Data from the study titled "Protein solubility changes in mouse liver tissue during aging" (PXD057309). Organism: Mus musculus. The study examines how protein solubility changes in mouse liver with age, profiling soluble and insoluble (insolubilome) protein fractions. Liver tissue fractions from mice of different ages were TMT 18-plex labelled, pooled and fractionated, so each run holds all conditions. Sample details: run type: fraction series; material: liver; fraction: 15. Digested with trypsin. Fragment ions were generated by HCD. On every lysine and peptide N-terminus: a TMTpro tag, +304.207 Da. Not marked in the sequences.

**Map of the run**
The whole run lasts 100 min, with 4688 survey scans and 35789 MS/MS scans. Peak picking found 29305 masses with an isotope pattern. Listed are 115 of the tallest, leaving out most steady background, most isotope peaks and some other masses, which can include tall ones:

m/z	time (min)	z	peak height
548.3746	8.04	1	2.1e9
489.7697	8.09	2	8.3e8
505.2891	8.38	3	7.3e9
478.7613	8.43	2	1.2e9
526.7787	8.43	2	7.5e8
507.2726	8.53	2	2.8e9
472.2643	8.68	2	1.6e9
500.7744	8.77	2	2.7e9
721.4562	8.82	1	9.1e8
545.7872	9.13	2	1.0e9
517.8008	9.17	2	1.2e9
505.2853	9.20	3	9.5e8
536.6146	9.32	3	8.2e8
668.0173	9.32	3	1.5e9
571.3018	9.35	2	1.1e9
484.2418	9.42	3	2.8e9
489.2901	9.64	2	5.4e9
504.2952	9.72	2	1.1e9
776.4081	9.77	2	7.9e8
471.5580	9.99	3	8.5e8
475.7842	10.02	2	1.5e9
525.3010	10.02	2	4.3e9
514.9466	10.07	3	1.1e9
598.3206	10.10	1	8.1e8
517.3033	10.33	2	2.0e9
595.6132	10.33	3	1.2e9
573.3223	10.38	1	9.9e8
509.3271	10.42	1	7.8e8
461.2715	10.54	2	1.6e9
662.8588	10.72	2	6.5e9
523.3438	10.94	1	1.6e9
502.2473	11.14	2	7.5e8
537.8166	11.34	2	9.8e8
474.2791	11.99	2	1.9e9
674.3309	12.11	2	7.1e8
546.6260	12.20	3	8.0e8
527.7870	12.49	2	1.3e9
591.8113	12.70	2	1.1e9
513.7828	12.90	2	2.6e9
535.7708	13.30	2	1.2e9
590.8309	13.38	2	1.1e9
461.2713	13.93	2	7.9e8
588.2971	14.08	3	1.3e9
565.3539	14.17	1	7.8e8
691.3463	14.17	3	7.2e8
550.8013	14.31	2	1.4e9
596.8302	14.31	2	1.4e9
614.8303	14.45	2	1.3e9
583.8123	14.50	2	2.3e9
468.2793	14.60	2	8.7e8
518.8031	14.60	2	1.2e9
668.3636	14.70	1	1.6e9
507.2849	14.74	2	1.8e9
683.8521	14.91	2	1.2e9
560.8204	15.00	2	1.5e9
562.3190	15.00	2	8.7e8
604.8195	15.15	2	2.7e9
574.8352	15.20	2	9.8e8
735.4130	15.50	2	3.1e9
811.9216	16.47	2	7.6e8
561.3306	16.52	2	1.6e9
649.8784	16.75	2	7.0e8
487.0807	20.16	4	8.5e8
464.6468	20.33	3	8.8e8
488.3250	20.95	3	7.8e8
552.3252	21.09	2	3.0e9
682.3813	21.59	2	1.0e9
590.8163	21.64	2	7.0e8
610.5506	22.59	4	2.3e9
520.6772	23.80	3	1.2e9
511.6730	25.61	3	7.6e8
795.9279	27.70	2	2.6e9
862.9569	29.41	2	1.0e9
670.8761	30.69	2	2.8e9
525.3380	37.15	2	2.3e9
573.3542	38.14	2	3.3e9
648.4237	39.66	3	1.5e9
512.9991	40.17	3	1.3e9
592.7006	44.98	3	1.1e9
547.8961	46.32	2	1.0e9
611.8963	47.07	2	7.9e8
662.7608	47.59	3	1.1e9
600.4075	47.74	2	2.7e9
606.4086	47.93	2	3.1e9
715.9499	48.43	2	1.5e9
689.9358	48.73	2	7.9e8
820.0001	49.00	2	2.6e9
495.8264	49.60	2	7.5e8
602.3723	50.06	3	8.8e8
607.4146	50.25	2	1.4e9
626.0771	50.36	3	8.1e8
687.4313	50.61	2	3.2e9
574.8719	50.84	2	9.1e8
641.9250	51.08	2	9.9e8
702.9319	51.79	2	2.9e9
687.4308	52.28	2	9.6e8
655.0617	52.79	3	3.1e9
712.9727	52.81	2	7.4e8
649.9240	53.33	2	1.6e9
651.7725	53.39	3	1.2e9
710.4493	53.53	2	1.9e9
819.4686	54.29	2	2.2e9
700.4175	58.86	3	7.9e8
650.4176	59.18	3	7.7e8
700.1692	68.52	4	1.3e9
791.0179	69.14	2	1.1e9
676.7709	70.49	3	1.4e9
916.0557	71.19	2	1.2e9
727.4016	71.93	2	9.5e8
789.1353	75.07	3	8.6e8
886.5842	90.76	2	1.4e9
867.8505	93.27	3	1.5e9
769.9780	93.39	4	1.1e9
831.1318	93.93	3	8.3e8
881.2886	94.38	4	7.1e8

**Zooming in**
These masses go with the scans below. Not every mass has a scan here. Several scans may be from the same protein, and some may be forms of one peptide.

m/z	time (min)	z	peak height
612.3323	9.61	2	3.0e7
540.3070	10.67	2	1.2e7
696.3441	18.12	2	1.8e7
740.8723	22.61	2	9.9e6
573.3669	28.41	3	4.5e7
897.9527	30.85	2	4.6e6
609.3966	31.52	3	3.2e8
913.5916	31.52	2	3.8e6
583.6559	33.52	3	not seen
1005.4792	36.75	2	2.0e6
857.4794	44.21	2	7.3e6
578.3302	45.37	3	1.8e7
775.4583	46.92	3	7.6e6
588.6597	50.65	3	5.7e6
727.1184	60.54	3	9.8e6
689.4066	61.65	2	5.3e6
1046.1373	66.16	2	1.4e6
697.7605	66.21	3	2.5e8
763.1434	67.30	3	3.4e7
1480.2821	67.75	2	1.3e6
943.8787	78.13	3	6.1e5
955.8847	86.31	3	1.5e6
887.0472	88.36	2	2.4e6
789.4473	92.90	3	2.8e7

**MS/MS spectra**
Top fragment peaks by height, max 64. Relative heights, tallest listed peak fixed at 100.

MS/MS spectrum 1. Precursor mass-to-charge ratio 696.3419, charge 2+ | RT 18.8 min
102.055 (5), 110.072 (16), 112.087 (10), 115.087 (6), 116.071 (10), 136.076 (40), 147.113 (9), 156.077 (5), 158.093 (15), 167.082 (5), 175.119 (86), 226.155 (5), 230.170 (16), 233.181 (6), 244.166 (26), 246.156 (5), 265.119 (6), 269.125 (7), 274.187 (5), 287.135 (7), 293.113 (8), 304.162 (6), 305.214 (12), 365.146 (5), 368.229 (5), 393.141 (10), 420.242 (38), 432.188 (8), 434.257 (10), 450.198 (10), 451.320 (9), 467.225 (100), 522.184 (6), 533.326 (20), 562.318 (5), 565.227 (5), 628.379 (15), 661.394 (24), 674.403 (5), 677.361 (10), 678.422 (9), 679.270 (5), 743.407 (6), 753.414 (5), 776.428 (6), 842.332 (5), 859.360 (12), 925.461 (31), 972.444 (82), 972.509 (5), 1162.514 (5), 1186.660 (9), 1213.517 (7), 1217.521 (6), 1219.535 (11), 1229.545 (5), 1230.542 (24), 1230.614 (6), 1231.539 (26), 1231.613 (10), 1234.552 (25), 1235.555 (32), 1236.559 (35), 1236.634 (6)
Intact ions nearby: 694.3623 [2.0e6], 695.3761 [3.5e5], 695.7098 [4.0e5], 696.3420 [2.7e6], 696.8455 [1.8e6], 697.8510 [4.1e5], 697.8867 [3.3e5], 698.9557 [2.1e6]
Ion assignments:
ion	m/z
y1	175.119
y2	304.162
y3	467.225
y7	859.360
y8	972.444
b1	420.242
b2	533.326
b4	753.414
b6	925.461
y1-NH3	158.093
y2-NH3	287.135
y3-NH3	450.198
y4-NH3	565.227
y6-NH3	679.270
y7-NH3	842.332
internal-YE-CO	265.119
internal-YE	293.113
internal-YGGD	393.141
Imm-E	102.055
Imm-R-NH3	112.087
Imm-Y	136.076
cleaved tag	305.214
Best hit: DIYGGDYER
Confidence: secure
From: Pantothenate kinase 1 (Pank1, Q8K4K6) (or a close relative)

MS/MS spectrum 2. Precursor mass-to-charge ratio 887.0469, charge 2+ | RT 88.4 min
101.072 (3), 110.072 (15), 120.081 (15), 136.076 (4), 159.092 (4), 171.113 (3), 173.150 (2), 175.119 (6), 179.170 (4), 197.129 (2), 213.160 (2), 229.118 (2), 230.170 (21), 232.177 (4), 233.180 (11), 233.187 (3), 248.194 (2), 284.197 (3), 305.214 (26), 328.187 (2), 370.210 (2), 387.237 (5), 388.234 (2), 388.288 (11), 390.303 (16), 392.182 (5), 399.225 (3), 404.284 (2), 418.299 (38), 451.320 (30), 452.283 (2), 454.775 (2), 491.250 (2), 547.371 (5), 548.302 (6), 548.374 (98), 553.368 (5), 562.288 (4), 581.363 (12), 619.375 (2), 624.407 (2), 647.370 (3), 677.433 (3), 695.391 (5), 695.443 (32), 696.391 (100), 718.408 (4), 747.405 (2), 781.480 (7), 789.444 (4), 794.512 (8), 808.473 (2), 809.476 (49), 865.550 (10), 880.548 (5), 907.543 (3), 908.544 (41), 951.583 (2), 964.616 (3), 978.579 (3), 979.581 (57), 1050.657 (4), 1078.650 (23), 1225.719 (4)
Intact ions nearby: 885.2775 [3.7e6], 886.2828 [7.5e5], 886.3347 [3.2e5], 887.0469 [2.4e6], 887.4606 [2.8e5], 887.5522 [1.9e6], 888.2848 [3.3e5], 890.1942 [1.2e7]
Ion assignments:
ion	m/z
y1	451.320
y2	548.374
y3	695.443
y4	794.512
y5	865.550
y6	964.616
b1	418.299
b2	581.363
b3	696.391
b4	809.476
b5	908.544
b6	979.581
b7	1078.650
b8	1225.719
y3-H2O	677.433
a1	390.303
a2	553.368
a4	781.480
a5	880.548
a6	951.583
a7	1050.657
internal-VA	171.113
internal-IV	213.160
internal-DI	229.118
internal-IVA	284.197
internal-DIV	328.187
internal-YDI	392.182
internal-DIVA	399.225
internal-YDIV	491.250
Imm-F	120.081
Imm-Y	136.076
cleaved tag	305.214
Best hit: LYDIVAVFPK
Confidence: secure
From: Ribonuclease P protein subunit p30 (Rpp30, O88796)

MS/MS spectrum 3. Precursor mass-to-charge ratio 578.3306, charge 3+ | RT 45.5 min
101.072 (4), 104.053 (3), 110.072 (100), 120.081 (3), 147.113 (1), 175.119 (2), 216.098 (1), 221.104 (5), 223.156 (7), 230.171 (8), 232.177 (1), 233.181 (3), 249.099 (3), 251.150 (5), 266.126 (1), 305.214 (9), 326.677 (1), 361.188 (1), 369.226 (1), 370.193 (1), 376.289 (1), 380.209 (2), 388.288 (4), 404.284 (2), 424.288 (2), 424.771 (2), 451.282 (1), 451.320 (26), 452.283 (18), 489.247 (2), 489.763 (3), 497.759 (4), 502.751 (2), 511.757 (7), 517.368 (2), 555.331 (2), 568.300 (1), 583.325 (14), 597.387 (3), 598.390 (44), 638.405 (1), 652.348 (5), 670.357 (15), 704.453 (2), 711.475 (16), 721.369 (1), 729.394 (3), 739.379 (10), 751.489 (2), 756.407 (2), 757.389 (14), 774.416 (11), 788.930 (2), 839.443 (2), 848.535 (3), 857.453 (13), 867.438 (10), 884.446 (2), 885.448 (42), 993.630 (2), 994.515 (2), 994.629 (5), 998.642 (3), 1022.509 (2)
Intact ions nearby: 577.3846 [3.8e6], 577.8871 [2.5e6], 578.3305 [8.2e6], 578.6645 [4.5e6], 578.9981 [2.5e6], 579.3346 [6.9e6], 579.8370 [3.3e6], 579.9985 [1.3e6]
Ion assignments:
ion	m/z
y1	451.320
y2	598.390
y3	711.475
y4	848.535
y4 2+	424.771
b1	452.283
b2	583.325
b3	670.357
b4	757.389
b5	885.448
b6	1022.509
b6 2+	511.757
b7 2+	568.300
b3-H2O	652.348
b4-H2O	739.379
b5-H2O	867.438
b6-H2O 2+	502.751
a1	424.288
a2	555.331
a4	729.394
a5	857.453
a6	994.515
internal-SQ	216.098
internal-HL-CO	223.156
internal-HL	251.150
internal-QH	266.126
Imm-Q	101.072
Imm-M	104.053
Imm-H	110.072
Imm-F	120.081
cleaved tag	305.214
Best hit: FMSSQHLFK
Confidence: secure
From: Brefeldin A-inhibited guanine nucleotide-exchange protein 2 (Arfgef2, A2A5R2)

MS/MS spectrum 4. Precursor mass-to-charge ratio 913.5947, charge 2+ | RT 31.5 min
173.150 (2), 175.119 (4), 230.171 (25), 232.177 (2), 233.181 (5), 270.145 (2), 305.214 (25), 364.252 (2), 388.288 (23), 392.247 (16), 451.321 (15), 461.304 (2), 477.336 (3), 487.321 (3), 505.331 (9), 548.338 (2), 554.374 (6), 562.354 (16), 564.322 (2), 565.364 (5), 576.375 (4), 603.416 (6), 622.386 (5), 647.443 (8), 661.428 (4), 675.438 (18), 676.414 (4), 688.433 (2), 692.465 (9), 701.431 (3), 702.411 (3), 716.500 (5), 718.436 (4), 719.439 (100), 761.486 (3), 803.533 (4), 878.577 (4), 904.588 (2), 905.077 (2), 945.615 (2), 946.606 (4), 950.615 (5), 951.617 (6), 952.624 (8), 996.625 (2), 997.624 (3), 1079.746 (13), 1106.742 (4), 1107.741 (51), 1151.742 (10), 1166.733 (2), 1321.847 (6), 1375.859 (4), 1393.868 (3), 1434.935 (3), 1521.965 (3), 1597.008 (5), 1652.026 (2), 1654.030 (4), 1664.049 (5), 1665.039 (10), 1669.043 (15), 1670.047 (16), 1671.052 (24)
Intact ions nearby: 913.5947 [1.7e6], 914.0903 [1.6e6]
Ion assignments:
ion	m/z
y1	451.321
y2	565.364
y3	622.386
y4	719.439
y5	1151.742
y5 2+	576.375
y7	1321.847
y7 2+	661.428
y8	1434.935
b1	392.247
b2	505.331
b3	562.354
b4	675.438
b5	1107.741
b5 2+	554.374
b8	1375.859
b8 2+	688.433
y2-NH3	548.338
y4-H2O	701.431
y4-NH3	702.411
b2-H2O	487.321
a1	364.252
a2	477.336
a4	647.443
a5	1079.746
precursor-H2O 2+	904.588
precursor-NH3 2+	905.077
internal-GLK	603.416
internal-LGLK	716.500
cleaved tag	305.214
Best hit: SLGLKPGNK
Confidence: secure
From: Eukaryotic translation elongation factor 1 epsilon-1 (Eef1e1, Q9D1M4)

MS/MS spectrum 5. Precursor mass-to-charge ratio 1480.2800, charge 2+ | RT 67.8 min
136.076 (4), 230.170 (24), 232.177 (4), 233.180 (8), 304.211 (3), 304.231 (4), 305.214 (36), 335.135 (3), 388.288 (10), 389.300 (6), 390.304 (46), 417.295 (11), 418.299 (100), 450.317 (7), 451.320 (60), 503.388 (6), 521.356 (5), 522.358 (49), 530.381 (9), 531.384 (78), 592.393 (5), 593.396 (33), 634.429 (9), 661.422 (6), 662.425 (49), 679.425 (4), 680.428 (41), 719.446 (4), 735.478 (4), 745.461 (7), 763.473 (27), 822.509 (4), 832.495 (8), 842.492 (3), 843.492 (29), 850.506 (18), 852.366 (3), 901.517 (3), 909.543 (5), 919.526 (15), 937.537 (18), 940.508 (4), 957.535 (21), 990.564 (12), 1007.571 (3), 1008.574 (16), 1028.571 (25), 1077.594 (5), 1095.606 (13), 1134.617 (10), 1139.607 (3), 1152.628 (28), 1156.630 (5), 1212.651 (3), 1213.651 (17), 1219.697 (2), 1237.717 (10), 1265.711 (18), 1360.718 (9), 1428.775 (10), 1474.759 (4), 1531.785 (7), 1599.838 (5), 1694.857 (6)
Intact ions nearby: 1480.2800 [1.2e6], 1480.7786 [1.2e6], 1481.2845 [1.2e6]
Ion assignments:
ion	m/z
y1	451.320
y2	522.358
y3	593.396
y4	680.428
y5	843.492
y6	957.535
y7	1028.571
y8	1156.630
y9	1213.651
y10	1360.718
y11	1474.759
y12	1531.785
y13	1694.857
b1	418.299
b2	531.384
b3	662.425
b4	763.473
b5	850.506
b6	937.537
b7	1008.574
b8	1095.606
b9	1152.628
b10	1265.711
b11	1428.775
b13	1599.838
y6-NH3	940.508
y8-NH3	1139.607
b4-H2O	745.461
b5-H2O	832.495
b6-H2O	919.526
b7-H2O	990.564
b8-H2O	1077.594
b9-H2O	1134.617
a1	390.304
a2	503.388
a3	634.429
a4	735.478
a5	822.509
a6	909.543
a10	1237.717
internal-YGN	335.135
Imm-Y	136.076
cleaved tag	305.214
Best hit: ILMTSSASGIYGNFGQANYSAAK
Confidence: secure
From: Peroxisomal multifunctional enzyme type 2 (Hsd17b4, P51660)

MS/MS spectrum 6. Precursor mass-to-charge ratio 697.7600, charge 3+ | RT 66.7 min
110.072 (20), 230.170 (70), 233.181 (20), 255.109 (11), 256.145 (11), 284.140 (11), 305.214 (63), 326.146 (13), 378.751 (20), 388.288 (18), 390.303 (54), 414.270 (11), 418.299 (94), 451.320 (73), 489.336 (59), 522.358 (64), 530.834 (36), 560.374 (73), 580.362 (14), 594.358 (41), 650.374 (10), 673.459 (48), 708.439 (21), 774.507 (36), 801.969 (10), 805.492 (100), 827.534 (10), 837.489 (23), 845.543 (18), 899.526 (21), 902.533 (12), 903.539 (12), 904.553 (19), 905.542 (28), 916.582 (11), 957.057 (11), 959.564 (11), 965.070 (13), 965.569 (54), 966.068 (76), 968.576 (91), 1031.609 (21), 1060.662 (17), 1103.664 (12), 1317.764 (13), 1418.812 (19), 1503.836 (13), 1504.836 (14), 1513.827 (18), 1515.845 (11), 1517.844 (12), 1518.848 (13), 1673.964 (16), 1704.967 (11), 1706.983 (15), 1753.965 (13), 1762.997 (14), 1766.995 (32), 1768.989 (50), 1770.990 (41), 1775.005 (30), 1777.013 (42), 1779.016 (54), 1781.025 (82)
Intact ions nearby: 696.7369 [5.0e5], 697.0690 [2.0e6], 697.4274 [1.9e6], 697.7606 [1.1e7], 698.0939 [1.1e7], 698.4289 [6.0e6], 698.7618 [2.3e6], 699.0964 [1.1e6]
Ion assignments:
ion	m/z
y1	451.320
y2	522.358
y3	708.439
y4	805.492
y5	904.553
y6	1060.662
y6 2+	530.834
y9	1317.764
y10	1418.812
y12 2+	801.969
y13	1673.964
y13 2+	837.489
b1	418.299
b2	489.336
b3	560.374
b4	673.459
b5	774.507
b6	845.543
b7	916.582
b8	1031.609
b9 2+	594.358
y9-H2O 2+	650.374
b6-H2O	827.534
a1	390.303
internal-PW-CO	256.145
internal-PW	284.140
cleaved tag	305.214
Best hit: LAALTAADRVPWAK
Confidence: secure
From: Carnitine O-palmitoyltransferase 1, liver isoform (Cpt1a, P97742)

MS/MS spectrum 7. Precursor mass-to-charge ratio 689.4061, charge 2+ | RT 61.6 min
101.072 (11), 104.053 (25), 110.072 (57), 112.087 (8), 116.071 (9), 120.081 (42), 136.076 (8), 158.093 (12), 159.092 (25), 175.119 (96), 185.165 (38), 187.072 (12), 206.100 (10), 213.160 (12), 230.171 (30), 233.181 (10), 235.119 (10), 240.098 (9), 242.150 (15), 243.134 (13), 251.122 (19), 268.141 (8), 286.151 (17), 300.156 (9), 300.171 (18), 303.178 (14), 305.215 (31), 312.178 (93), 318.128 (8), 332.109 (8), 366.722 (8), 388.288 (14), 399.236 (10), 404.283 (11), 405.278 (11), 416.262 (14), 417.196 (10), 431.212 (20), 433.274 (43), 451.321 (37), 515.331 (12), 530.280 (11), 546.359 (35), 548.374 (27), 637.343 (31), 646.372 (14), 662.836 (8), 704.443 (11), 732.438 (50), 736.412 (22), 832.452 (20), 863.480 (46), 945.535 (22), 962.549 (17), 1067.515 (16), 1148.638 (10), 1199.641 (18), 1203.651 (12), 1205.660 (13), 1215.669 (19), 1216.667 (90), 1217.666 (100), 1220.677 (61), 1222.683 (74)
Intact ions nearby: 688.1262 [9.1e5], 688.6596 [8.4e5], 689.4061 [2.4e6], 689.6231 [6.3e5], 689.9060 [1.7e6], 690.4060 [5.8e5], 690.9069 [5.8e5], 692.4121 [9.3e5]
Ion assignments:
ion	m/z
y1	175.119
y2	303.178
y3	416.262
y4	515.331
y5	646.372
y6	832.452
y7	945.535
b1	433.274
b2	546.359
b3	732.438
b4	863.480
b5	962.549
y1-NH3	158.093
y2-NH3	286.151
y3-NH3	399.236
a1	405.278
a3	704.443
internal-WMV	417.196
internal-LWM	431.212
internal-LWMV	530.280
Imm-Q	101.072
Imm-M	104.053
Imm-R-NH3	112.087
Imm-W	159.092
cleaved tag	305.215
Best hit: QLWMVLQR
Confidence: secure
From: Exocyst complex component 3 (Exoc3, Q6KAR6)

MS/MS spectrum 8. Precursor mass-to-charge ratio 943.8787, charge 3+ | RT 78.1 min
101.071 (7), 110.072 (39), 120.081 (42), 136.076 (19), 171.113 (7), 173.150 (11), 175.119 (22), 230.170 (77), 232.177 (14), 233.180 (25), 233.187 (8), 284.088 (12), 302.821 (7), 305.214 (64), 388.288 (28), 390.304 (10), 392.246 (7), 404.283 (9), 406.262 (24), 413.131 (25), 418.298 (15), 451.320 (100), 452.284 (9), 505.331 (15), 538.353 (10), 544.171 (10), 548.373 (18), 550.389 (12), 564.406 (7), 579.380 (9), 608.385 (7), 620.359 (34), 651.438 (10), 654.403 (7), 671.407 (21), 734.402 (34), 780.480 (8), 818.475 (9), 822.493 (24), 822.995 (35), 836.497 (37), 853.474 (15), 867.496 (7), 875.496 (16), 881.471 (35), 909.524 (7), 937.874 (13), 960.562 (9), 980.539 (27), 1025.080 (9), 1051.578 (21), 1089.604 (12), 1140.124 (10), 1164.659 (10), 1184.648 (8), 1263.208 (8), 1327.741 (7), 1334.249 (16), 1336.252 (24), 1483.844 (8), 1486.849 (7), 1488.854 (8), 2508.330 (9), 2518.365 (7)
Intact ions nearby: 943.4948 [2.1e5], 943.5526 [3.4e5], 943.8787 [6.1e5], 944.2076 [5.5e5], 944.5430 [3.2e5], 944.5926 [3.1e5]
Ion assignments:
ion	m/z
y1	451.320
y3	671.407
y4	818.475
y5	875.496
y6 2+	654.403
b1	406.262
b2	505.331
b3	620.359
b4	734.402
b5	881.471
b6	980.539
b7	1051.578
b8	1164.659
a5	853.474
precursor-H2O 3+	937.874
Imm-F	120.081
Imm-Y	136.076
cleaved tag	305.214
Best hit: TVDNFVALATGEKGFGYK
Confidence: probable
From: Peptidyl-prolyl cis-trans isomerase B (Ppib, P24369)

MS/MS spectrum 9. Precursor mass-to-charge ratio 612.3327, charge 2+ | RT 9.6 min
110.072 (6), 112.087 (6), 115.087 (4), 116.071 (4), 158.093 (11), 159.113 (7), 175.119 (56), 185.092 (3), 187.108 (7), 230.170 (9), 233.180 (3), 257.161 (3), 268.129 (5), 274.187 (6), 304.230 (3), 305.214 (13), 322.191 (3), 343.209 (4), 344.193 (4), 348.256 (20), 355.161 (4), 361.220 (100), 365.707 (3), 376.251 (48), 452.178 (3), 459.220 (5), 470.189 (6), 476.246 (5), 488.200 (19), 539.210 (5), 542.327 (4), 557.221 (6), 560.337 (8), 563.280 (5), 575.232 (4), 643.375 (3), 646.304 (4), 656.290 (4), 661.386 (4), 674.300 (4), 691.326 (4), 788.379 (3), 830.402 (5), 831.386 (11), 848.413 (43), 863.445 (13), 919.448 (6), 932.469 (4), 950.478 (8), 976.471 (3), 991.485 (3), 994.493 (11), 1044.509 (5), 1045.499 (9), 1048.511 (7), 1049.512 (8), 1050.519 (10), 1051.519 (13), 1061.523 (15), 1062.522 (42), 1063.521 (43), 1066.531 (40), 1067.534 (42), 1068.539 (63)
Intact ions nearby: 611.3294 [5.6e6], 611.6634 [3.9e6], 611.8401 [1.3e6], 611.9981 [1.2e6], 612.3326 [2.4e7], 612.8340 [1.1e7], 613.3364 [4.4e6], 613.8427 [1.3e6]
Ion assignments:
ion	m/z
y1	175.119
y2	274.187
y3	361.220
y4	476.246
y5	563.280
y8	848.413
b1	376.251
b3	560.337
b4	661.386
b6	863.445
b7	950.478
y1-NH3	158.093
y2-NH3	257.161
y3-H2O	343.209
y3-NH3	344.193
y4-NH3	459.220
y8-H2O	830.402
y8-NH3	831.386
b3-H2O	542.327
b4-H2O	643.375
b7-H2O	932.469
a1	348.256
internal-SV-CO	159.113
internal-PS	185.092
internal-SV	187.108
internal-PSTSD	488.200
internal-PSTSDS	575.232
Imm-R-NH3	112.087
cleaved tag	305.214
Best hit: APSTSDSVR
Confidence: secure
From: Transcription elongation factor A protein 1 (Tcea1, P10711)

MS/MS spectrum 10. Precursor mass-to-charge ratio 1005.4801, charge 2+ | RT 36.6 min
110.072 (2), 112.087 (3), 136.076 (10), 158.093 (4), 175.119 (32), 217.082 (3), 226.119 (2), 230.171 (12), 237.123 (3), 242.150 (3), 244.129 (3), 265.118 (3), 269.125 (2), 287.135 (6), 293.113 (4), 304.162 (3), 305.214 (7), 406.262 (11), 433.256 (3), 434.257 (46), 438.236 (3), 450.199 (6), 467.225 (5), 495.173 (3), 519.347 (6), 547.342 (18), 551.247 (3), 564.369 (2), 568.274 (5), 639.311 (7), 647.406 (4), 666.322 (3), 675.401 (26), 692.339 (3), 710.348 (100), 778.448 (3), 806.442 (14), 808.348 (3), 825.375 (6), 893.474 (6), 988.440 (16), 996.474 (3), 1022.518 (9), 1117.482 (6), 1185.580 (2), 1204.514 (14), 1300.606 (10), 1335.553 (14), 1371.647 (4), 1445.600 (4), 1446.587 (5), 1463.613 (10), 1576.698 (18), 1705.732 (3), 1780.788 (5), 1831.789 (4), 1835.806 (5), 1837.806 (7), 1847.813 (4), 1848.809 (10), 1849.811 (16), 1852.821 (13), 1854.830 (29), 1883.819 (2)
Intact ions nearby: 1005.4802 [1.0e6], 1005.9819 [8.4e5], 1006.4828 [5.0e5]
Ion assignments:
ion	m/z
y1	175.119
y2	304.162
y3	467.225
y4	568.274
y5	639.311
y6	710.348
y7	825.375
y8	988.440
y9	1117.482
y10	1204.514
y11	1335.553
y12	1463.613
y13	1576.698
b1	434.257
b2	547.342
b3	675.401
b4	806.442
b5	893.474
b6	1022.518
b7	1185.580
b8	1300.606
b9	1371.647
y1-NH3	158.093
y2-NH3	287.135
y3-NH3	450.199
y4-NH3	551.247
y6-H2O	692.339
y7-NH3	808.348
y12-H2O	1445.600
y12-NH3	1446.587
a1	406.262
a2	519.347
a3	647.406
a4	778.448
precursor-H2O 2+	996.474
internal-SE	217.082
internal-AAT-H2O	226.119
internal-TY-CO	237.123
internal-IQ	242.150
internal-AAT	244.129
internal-TY	265.118
internal-EY	293.113
internal-SEYD	495.173
Imm-R-NH3	112.087
Imm-Y	136.076
cleaved tag	305.214
Best hit: EIQMSEYDAATYER
Confidence: secure
From: von Willebrand factor A domain-containing protein 8 (Vwa8, Q8CC88)

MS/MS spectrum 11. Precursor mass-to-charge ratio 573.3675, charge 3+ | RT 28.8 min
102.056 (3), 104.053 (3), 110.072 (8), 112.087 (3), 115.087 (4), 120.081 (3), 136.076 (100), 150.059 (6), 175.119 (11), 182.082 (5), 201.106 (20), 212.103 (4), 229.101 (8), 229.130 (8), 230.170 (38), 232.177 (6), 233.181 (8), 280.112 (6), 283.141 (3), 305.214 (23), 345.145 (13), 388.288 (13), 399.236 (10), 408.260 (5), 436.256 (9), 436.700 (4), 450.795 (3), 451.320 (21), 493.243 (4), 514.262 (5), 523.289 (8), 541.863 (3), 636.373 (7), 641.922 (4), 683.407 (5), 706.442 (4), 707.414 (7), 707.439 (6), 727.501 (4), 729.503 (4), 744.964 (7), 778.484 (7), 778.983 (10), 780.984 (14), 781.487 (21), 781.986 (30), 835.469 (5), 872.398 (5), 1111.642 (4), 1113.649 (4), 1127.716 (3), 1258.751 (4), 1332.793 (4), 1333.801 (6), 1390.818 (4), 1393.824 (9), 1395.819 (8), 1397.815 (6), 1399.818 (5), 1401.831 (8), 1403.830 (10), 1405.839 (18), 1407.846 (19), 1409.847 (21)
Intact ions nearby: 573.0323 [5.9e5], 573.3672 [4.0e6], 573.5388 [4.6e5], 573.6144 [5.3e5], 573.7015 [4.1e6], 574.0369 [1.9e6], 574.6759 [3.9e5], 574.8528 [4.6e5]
Ion assignments:
ion	m/z
y1	451.320
y4 2+	541.863
y6 2+	641.922
b1	436.256
b2	523.289
b3	636.373
b4	707.414
b5	835.469
a1	408.260
Imm-M	104.053
cleaved tag	305.214
Best hit: MSLAQKK
Confidence: probable
From: Large ribosomal subunit protein uL18 (Rpl5, P47962)

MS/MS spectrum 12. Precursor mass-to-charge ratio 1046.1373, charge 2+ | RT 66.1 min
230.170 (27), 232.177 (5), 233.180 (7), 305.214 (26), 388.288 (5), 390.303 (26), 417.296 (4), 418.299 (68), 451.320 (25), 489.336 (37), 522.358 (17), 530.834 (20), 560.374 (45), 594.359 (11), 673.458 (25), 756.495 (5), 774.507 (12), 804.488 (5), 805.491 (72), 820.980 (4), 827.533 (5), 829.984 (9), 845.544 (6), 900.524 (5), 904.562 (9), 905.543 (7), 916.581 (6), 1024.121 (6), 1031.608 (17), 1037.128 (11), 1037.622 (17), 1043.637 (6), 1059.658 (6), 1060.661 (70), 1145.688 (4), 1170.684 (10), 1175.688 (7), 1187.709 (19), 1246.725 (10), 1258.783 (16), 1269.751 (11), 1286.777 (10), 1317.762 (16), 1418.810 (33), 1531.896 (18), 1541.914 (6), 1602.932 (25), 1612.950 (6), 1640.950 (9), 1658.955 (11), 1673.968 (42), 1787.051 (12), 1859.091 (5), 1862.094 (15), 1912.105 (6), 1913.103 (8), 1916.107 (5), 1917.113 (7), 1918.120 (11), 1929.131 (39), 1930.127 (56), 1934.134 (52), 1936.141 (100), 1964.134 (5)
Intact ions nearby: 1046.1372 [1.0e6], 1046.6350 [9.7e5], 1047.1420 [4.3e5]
Same neutral mass as scan 6, in a different charge state. Recurring here: that scan's y1, y2, y4, y5, y6, y9, y10 and y13.
Ion assignments:
ion	m/z
y1	451.320
y2	522.358
y4	805.491
y5	904.562
y6	1060.661
y7	1175.688
y8	1246.725
y9	1317.762
y10	1418.810
y11	1531.896
y12	1602.932
y13	1673.968
b1	418.299
b2	489.336
b3	560.374
b4	673.458
b5	774.507
b6	845.544
b7	916.581
b8	1031.608
b9	1187.709
b9 2+	594.359
b10	1286.777
b13	1640.950
b13 2+	820.980
y6-NH3	1043.637
b5-H2O	756.495
b6-H2O	827.533
b9-NH3	1170.684
b10-NH3	1269.751
a1	390.303
a10	1258.783
a13	1612.950
precursor-H2O 2+	1037.128
precursor-NH3 2+	1037.622
cleaved tag	305.214
Best hit: LAALTAADRVPWAK
Confidence: secure
From: Carnitine O-palmitoyltransferase 1, liver isoform (Cpt1a, P97742)

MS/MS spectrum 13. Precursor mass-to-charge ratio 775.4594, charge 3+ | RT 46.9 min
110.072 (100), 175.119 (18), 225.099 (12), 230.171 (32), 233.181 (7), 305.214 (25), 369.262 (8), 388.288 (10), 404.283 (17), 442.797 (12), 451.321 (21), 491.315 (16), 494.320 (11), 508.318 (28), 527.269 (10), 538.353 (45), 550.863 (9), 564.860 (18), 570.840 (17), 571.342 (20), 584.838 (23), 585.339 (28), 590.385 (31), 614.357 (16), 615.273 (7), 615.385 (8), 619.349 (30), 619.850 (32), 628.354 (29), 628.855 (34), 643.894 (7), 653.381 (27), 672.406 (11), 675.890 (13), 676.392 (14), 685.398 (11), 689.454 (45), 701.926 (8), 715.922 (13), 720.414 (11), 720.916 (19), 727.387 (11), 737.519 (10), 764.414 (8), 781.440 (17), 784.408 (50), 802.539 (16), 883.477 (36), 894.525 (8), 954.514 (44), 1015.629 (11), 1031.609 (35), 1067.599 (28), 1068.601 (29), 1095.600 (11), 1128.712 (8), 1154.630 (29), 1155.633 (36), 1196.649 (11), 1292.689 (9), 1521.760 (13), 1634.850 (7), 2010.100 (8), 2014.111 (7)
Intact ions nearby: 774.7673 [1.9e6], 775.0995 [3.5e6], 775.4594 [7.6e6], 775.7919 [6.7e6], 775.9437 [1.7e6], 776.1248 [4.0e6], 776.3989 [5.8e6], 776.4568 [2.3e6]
Ion assignments:
ion	m/z
y1	451.321
y2	538.353
y3	653.381
y4	781.440
y5	894.525
y8	1095.600
y9	1196.649
b1	737.519
b1 2+	369.262
b2 2+	442.797
b3	1015.629
b3 2+	508.318
b4	1128.712
b4 2+	564.860
b5 2+	615.385
b6 2+	643.894
b7 2+	672.406
b8 2+	715.922
y4-NH3	764.414
cleaved tag	305.214
Best hit: KFMITGGSLQDSK
Confidence: secure
From: Deoxyribonuclease TATDN1 (Tatdn1, Q6P8M1)

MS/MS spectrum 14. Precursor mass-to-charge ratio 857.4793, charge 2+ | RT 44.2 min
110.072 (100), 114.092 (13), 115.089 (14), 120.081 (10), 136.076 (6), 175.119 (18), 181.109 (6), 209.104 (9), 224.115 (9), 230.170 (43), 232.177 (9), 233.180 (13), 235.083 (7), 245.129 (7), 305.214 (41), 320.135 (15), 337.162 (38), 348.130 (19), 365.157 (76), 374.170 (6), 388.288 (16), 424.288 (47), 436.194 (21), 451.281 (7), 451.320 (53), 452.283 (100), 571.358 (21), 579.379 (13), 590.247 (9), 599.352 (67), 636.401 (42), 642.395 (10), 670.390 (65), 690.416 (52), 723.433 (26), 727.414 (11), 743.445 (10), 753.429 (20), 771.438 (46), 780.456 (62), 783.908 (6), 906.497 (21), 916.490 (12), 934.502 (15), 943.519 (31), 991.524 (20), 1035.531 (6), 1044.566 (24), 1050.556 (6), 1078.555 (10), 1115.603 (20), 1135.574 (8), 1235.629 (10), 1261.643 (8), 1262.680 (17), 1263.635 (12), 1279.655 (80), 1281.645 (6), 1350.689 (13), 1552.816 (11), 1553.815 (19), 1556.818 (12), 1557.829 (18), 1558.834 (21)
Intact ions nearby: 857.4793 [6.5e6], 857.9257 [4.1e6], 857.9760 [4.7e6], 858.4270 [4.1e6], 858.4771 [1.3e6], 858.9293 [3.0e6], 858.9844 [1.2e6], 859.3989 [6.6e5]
Ion assignments:
ion	m/z
y1	451.320
y2	579.379
y3	636.401
y4	723.433
y5	780.456
y6	943.519
y7	1044.566
y8	1115.603
y9	1262.680
b1	452.283
b2	599.352
b3	670.390
b4	771.438
b5	934.502
b6	991.524
b7	1078.555
b8	1135.574
b9	1263.635
b4-H2O	753.429
b5-H2O	916.490
a1	424.288
a2	571.358
a3	642.395
a4	743.445
a7	1050.556
Imm-F	120.081
Imm-Y	136.076
cleaved tag	305.214
Best hit: FFATYGSGQK
Confidence: secure
From: Small ribosomal subunit protein mS23 (Mrps23, Q8VE22)

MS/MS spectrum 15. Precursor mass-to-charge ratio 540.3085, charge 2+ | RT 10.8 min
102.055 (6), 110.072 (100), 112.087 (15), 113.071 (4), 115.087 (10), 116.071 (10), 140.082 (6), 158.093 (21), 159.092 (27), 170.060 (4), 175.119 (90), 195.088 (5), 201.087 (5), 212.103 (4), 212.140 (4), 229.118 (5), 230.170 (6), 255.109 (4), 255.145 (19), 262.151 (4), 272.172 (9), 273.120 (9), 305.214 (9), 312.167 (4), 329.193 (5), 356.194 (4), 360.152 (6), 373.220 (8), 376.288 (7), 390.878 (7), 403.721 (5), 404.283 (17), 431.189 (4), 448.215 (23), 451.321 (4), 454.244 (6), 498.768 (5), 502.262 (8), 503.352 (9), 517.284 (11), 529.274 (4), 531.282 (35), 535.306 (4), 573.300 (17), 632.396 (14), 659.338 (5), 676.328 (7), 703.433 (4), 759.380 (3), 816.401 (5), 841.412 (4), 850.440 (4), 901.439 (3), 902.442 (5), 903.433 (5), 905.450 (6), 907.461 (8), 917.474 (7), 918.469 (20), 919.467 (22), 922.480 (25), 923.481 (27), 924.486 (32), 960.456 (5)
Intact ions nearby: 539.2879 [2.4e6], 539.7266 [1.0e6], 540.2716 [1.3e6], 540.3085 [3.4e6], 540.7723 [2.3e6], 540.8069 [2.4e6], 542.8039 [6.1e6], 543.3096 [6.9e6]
Ion assignments:
ion	m/z
y1	175.119
y4	448.215
y6	676.328
b1	404.283
b2	503.352
b3	632.396
b4	703.433
y1-NH3	158.093
y2-NH3	273.120
y3-NH3	360.152
y4-NH3	431.189
a1	376.288
Imm-E	102.055
Imm-R-NH3	112.087
cleaved tag	305.214
Best hit: VVEASDR
Confidence: secure
From: E3 ubiquitin-protein ligase BRE1B (Rnf40, Q3U319)

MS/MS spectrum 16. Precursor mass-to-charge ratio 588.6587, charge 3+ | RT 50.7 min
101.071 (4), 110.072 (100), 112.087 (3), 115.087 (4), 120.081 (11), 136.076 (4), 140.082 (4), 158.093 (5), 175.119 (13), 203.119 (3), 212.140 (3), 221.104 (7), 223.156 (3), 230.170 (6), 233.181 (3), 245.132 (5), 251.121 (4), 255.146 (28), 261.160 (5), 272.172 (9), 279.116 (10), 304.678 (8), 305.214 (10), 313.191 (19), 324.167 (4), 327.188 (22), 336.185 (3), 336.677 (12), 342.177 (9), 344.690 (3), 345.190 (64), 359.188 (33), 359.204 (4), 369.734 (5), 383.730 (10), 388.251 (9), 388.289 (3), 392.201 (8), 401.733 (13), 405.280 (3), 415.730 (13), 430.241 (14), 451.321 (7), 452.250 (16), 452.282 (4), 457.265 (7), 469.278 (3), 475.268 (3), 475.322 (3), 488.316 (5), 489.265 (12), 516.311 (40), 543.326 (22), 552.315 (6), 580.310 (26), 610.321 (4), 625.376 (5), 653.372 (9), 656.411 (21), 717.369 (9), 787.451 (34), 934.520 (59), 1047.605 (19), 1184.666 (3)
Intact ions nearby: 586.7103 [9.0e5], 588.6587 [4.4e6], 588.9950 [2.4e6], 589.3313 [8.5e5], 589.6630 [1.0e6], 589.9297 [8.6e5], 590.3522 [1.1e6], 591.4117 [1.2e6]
Ion assignments:
ion	m/z
y1	175.119
y2	272.172
y3	359.204
y4	430.241
y5	543.326
y6	656.411
y7	787.451
y8	934.520
y9	1047.605
y10	1184.666
b1	452.250
b2	580.310
b3	717.369
b3 2+	359.188
b4 2+	415.730
b5 2+	489.265
y1-NH3	158.093
y2-NH3	255.146
y3-NH3	342.177
b2-CH4SO	516.311
b3-CH4SO	653.372
a2	552.315
internal-MI	245.132
internal-FM-CO	251.121
internal-LF	261.160
internal-FM	279.116
internal-LFM	392.201
Imm-Q	101.071
Imm-H	110.072
Imm-R-NH3	112.087
Imm-F	120.081
cleaved tag	305.214
Best hit: M(+15.99)QHLFMILASPR
Confidence: secure
From: CDK5 regulatory subunit-associated protein 3 (Cdk5rap3, Q99LM2)

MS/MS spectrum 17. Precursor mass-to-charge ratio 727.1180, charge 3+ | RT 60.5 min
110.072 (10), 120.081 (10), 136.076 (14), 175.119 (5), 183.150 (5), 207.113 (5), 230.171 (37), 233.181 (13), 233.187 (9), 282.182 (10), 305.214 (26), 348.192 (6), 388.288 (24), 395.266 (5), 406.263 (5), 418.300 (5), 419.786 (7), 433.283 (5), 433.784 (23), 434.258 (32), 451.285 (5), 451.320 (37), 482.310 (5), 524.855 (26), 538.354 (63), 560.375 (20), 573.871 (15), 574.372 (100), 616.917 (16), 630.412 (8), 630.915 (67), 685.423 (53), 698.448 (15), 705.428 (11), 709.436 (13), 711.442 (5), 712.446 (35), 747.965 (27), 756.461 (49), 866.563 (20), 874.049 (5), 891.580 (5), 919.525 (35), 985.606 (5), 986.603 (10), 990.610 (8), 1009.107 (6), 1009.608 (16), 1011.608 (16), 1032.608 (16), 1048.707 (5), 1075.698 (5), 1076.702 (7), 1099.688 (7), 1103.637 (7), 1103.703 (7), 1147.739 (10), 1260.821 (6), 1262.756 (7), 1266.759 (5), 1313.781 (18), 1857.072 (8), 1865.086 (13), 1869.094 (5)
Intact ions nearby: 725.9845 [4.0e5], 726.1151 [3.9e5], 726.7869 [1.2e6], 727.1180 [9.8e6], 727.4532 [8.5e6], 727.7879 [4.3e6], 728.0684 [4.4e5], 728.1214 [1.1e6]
Ion assignments:
ion	m/z
y1	451.320
y2	538.354
y3	685.423
y4	756.461
y5	919.525
y6	1032.608
y7	1103.637
y9	1313.781
b1	434.258
b2	866.563
b2 2+	433.784
b3 2+	482.310
b4	1076.702
b5	1147.739
b5 2+	574.372
b6	1260.821
b6 2+	630.915
b7 2+	712.446
b8 2+	747.965
a1	406.263
a4	1048.707
internal-PLA	282.182
internal-ALY	348.192
internal-PLAL	395.266
Imm-F	120.081
Imm-Y	136.076
cleaved tag	305.214
Best hit: EKPLALYAFSK
Confidence: secure
From: Aldehyde dehydrogenase family 3 member B1 (Aldh3b1, Q80VQ0)

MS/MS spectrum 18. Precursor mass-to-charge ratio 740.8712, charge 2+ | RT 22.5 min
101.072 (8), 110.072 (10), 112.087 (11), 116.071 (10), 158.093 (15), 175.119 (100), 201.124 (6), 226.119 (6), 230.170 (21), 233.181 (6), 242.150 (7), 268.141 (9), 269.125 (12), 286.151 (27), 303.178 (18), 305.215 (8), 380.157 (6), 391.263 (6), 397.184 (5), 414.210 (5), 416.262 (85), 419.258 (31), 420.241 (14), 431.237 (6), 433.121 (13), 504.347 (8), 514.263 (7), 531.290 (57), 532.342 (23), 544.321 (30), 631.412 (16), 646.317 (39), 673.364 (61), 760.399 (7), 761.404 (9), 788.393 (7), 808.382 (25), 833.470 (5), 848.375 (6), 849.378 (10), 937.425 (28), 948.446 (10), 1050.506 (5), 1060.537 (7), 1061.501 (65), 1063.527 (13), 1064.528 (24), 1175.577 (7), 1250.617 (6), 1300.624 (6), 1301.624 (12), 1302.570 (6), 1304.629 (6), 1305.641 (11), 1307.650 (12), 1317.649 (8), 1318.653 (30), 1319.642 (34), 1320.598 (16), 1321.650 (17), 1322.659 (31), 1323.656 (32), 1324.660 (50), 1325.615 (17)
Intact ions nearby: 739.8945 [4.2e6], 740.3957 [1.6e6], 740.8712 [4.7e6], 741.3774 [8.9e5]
Ion assignments:
ion	m/z
y1	175.119
y2	303.178
y3	431.237
y4	544.321
y5	673.364
y6	788.393
y8	1061.501
b1	420.241
b4	808.382
b5	937.425
b6	1050.506
y1-NH3	158.093
y2-NH3	286.151
y3-NH3	414.210
Imm-Q	101.072
Imm-R-NH3	112.087
cleaved tag	305.215
Best hit: DSWDEIQQR
Confidence: secure
From: Brefeldin A-inhibited guanine nucleotide-exchange protein 2 (Arfgef2, A2A5R2)

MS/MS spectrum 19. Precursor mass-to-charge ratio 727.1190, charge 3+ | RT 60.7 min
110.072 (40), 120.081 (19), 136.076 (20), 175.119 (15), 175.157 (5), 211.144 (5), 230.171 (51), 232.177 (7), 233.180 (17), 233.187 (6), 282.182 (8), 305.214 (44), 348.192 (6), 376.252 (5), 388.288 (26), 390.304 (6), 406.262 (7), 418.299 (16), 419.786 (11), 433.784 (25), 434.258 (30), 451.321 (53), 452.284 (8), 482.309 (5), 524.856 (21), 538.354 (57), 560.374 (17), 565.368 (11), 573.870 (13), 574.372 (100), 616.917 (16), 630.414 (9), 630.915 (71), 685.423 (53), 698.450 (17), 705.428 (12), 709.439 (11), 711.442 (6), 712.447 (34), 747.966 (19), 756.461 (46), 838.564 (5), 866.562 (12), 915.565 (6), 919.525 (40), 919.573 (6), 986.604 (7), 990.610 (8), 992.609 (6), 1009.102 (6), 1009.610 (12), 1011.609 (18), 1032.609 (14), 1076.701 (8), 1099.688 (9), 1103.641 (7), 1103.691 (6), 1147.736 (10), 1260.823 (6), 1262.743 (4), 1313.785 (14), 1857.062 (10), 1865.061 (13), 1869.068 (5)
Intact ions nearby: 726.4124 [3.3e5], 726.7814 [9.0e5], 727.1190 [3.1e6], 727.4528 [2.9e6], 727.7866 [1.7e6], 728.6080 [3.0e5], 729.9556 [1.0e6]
The same precursor as scan 17 and at about the same time. Shared peaks include that scan's y1, y2, y3, y4, y5, y6, y7 and y9.
Ion assignments:
ion	m/z
y1	451.321
y2	538.354
y3	685.423
y4	756.461
y5	919.525
y6	1032.609
y7	1103.641
y9	1313.785
b1	434.258
b2	866.562
b2 2+	433.784
b3 2+	482.309
b4	1076.701
b5	1147.736
b5 2+	574.372
b6	1260.823
b6 2+	630.915
b7 2+	712.447
b8 2+	747.966
b5-H2O 2+	565.368
a1	406.262
a2	838.564
internal-PL	211.144
internal-PLA	282.182
internal-ALY	348.192
Imm-F	120.081
Imm-Y	136.076
cleaved tag	305.214
Best hit: EKPLALYAFSK
Confidence: secure
From: Aldehyde dehydrogenase family 3 member B1 (Aldh3b1, Q80VQ0)

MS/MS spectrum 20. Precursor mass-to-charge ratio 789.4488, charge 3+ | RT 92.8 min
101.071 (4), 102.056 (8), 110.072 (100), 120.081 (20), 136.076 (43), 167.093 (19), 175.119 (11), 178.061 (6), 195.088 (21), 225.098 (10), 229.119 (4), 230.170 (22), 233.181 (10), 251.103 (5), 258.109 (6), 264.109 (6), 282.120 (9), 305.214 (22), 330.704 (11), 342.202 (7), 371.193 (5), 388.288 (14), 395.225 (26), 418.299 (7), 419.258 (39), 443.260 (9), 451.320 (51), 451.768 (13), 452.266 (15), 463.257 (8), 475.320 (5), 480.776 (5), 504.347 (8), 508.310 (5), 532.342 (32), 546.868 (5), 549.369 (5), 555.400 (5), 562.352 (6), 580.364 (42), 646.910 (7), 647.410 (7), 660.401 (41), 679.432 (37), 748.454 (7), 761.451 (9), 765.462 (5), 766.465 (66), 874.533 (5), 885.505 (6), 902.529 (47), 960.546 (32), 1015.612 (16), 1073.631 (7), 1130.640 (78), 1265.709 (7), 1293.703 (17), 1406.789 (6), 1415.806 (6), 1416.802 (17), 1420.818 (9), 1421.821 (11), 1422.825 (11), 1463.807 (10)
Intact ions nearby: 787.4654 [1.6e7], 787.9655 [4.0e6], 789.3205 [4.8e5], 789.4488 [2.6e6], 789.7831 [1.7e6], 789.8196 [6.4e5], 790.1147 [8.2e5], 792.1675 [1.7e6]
Ion assignments:
ion	m/z
y1	451.320
y2	580.364
y3	679.432
y4	766.465
y5 2+	452.266
y6	960.546
y6 2+	480.776
y7	1073.631
b1	419.258
b2	532.342
b3	660.401
b5	902.529
b6	1015.612
b7	1130.640
b8	1293.703
b9	1406.789
b10	1463.807
y2-H2O	562.352
y4-H2O	748.454
y5-H2O 2+	443.260
b5-NH3	885.505
a2	504.347
a5	874.533
a8	1265.709
internal-GH-CO	167.093
internal-GH	195.088
internal-HS	225.098
internal-LD	229.119
internal-QE	258.109
internal-GHS-H2O	264.109
internal-GHS	282.120
internal-ILD	342.202
internal-LQE	371.193
Imm-Q	101.071
Imm-E	102.056
Imm-H	110.072
Imm-Y	136.076
cleaved tag	305.214
Best hit: NLQEILDYIGHSVEK
Confidence: uncertain
Lower-ranked matches: NLQELLDYIGHSVEK (uncertain)
From: Cytochrome P450 2B19 (Cyp2b19, O55071)

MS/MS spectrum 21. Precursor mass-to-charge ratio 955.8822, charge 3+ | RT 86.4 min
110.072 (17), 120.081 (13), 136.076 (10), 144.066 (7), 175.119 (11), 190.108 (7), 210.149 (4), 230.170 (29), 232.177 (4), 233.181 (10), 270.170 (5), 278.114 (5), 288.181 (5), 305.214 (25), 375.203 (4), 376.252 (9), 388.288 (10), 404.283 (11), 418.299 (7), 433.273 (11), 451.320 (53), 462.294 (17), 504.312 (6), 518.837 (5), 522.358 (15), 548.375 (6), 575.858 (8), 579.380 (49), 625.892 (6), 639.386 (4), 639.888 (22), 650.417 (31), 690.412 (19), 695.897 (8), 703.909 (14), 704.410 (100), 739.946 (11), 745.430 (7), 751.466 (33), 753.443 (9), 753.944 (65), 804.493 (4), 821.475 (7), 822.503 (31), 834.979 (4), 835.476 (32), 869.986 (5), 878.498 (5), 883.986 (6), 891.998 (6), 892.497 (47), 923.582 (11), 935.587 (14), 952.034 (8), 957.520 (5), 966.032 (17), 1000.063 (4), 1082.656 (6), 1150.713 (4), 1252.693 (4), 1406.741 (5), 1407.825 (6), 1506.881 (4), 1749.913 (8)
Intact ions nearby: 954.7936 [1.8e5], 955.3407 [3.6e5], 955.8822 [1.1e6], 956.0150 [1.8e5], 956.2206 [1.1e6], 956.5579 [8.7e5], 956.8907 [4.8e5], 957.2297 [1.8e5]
Ion assignments:
ion	m/z
y1	451.320
y2	522.358
y3	579.380
y4	650.417
y5	751.466
y6	822.503
y7	935.587
y8	1082.656
b1	376.252
b3	923.582
b3 2+	462.294
b4 2+	518.837
b5	1150.713
b5 2+	575.858
b6 2+	639.888
b7 2+	704.410
b8	1506.881
b8 2+	753.944
b9 2+	835.476
b10 2+	892.497
b11 2+	966.032
y6-H2O	804.493
b7-NH3 2+	695.897
b8-NH3 2+	745.430
b10-NH3 2+	883.986
b11-NH3 2+	957.520
internal-YN	278.114
internal-NFL	375.203
Imm-F	120.081
Imm-Y	136.076
cleaved tag	305.214
Best hit: AKDINQEVYNFLATAGAK
Confidence: secure
From: Aconitate hydratase, mitochondrial (Aco2, Q99KI0)

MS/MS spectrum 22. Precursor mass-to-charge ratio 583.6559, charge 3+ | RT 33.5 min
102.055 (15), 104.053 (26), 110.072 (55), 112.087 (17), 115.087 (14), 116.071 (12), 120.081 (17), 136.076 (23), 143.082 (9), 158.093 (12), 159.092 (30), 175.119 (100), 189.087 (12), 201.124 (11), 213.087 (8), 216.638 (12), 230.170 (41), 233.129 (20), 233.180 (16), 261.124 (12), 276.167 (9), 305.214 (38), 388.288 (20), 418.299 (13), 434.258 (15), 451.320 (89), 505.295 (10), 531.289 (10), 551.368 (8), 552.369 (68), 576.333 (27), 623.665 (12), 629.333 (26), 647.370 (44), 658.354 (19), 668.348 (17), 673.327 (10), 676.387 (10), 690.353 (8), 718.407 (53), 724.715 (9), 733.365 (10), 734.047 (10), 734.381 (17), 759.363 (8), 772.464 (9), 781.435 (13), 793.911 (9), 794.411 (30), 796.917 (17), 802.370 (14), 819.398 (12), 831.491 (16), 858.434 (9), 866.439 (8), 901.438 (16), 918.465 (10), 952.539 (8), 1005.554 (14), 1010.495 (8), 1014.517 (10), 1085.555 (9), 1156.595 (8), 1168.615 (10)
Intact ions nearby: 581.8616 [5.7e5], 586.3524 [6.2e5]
Ion assignments:
ion	m/z
y1	175.119
y3 2+	216.638
y5	690.353
y6	819.398
y7	918.465
y12 2+	658.354
b1	434.258
b2	505.295
b3	576.333
b4	647.370
b5	718.407
b6	831.491
y1-NH3	158.093
y5-NH3	673.327
y6-NH3	802.370
y7-NH3	901.438
y8-NH3	1014.517
y9-NH3	1085.555
y10-NH3	1156.595
Imm-E	102.055
Imm-R-NH3	112.087
cleaved tag	305.214
Best hit: EAAAALVEEETRR
Confidence: secure
From: Pre-mRNA-splicing factor SPF27 (Bcas2, Q9D287)

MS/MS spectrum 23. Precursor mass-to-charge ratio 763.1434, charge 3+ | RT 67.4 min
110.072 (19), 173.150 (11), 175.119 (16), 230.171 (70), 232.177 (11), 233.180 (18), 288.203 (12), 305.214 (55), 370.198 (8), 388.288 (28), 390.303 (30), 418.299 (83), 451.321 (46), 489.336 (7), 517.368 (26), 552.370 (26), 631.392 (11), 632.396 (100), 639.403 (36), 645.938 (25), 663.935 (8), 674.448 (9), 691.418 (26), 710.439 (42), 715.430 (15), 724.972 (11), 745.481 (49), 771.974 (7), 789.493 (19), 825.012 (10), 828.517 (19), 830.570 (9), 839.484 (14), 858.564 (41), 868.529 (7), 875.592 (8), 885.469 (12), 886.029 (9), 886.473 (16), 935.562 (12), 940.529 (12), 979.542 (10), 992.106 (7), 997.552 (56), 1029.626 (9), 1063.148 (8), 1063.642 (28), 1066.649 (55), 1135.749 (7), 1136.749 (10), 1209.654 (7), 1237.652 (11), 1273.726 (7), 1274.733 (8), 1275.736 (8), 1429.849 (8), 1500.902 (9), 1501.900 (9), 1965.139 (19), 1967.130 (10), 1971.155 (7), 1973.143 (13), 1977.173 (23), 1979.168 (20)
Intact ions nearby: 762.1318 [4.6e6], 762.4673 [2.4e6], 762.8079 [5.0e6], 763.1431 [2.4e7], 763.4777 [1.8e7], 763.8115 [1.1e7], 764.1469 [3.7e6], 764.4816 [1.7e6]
Ion assignments:
ion	m/z
y1	451.321
y2	552.370
y3	639.403
y4	710.439
y5	839.484
y6	940.529
y7	997.552
y8	1429.849
y8 2+	715.430
y9 2+	771.974
y10 2+	828.517
y11 2+	886.029
y12 2+	935.562
b1	418.299
b2	517.368
b3	632.396
b4	745.481
b5	858.564
b6 2+	645.938
b7 2+	674.448
b8 2+	724.972
b9 2+	789.493
b10 2+	825.012
b11 2+	868.529
y7-H2O	979.542
a1	390.303
a5	830.570
cleaved tag	305.214
Best hit: IVDLLKGTEASTK
Confidence: secure
From: CDK5 regulatory subunit-associated protein 3 (Cdk5rap3, Q99LM2)

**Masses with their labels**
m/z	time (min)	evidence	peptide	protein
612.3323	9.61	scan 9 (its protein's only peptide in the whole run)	APSTSDSVR	Tcea1 (rests on one peptide)
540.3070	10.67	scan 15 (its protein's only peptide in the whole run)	VVEASDR	Rnf40 (rests on one peptide)
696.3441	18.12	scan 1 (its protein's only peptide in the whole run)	DIYGGDYER	Pank1 (or a close relative) (rests on one peptide)
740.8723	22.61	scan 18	DSWDEIQQR	Arfgef2
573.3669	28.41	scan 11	MSLAQKK	Rpl5
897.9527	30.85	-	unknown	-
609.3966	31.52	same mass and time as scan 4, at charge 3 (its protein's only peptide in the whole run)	SLGLKPGNK	Eef1e1 (rests on one peptide)
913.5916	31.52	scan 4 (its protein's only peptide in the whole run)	SLGLKPGNK	Eef1e1 (rests on one peptide)
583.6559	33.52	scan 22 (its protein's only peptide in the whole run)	EAAAALVEEETRR	Bcas2 (rests on one peptide)
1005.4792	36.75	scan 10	EIQMSEYDAATYER	Vwa8
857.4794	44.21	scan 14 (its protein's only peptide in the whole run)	FFATYGSGQK	Mrps23 (rests on one peptide)
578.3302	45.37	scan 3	FMSSQHLFK	Arfgef2
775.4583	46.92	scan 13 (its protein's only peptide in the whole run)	KFMITGGSLQDSK	Tatdn1 (rests on one peptide)
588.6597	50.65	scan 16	M(+15.99)QHLFMILASPR	Cdk5rap3
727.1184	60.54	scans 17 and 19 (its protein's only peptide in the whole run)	EKPLALYAFSK	Aldh3b1 (rests on one peptide)
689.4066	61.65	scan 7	QLWMVLQR	Exoc3
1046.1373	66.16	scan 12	LAALTAADRVPWAK	Cpt1a
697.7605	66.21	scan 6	LAALTAADRVPWAK	Cpt1a
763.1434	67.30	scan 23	IVDLLKGTEASTK	Cdk5rap3
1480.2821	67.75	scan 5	ILMTSSASGIYGNFGQANYSAAK	Hsd17b4
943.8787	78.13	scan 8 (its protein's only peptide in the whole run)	TVDNFVALATGEKGFGYK	Ppib (rests on one peptide)
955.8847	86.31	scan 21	AKDINQEVYNFLATAGAK	Aco2
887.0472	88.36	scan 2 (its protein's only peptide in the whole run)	LYDIVAVFPK	Rpp30 (rests on one peptide)
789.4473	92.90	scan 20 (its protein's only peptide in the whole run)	NLQEILDYIGHSVEK (I or L uncertain)	Cyp2b19 (rests on one peptide)

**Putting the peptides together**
- Scans 3 and 18: 2 peptides of Brefeldin A-inhibited guanine nucleotide-exchange protein 2 (Arfgef2, A2A5R2). These scans cover residues 1612-1620 and 1684-1692 of its 1792 residues.
- Scans 16 and 23: 2 peptides of CDK5 regulatory subunit-associated protein 3 (Cdk5rap3, Q99LM2). These scans cover residues 71-83 and 414-425 of its 503 residues.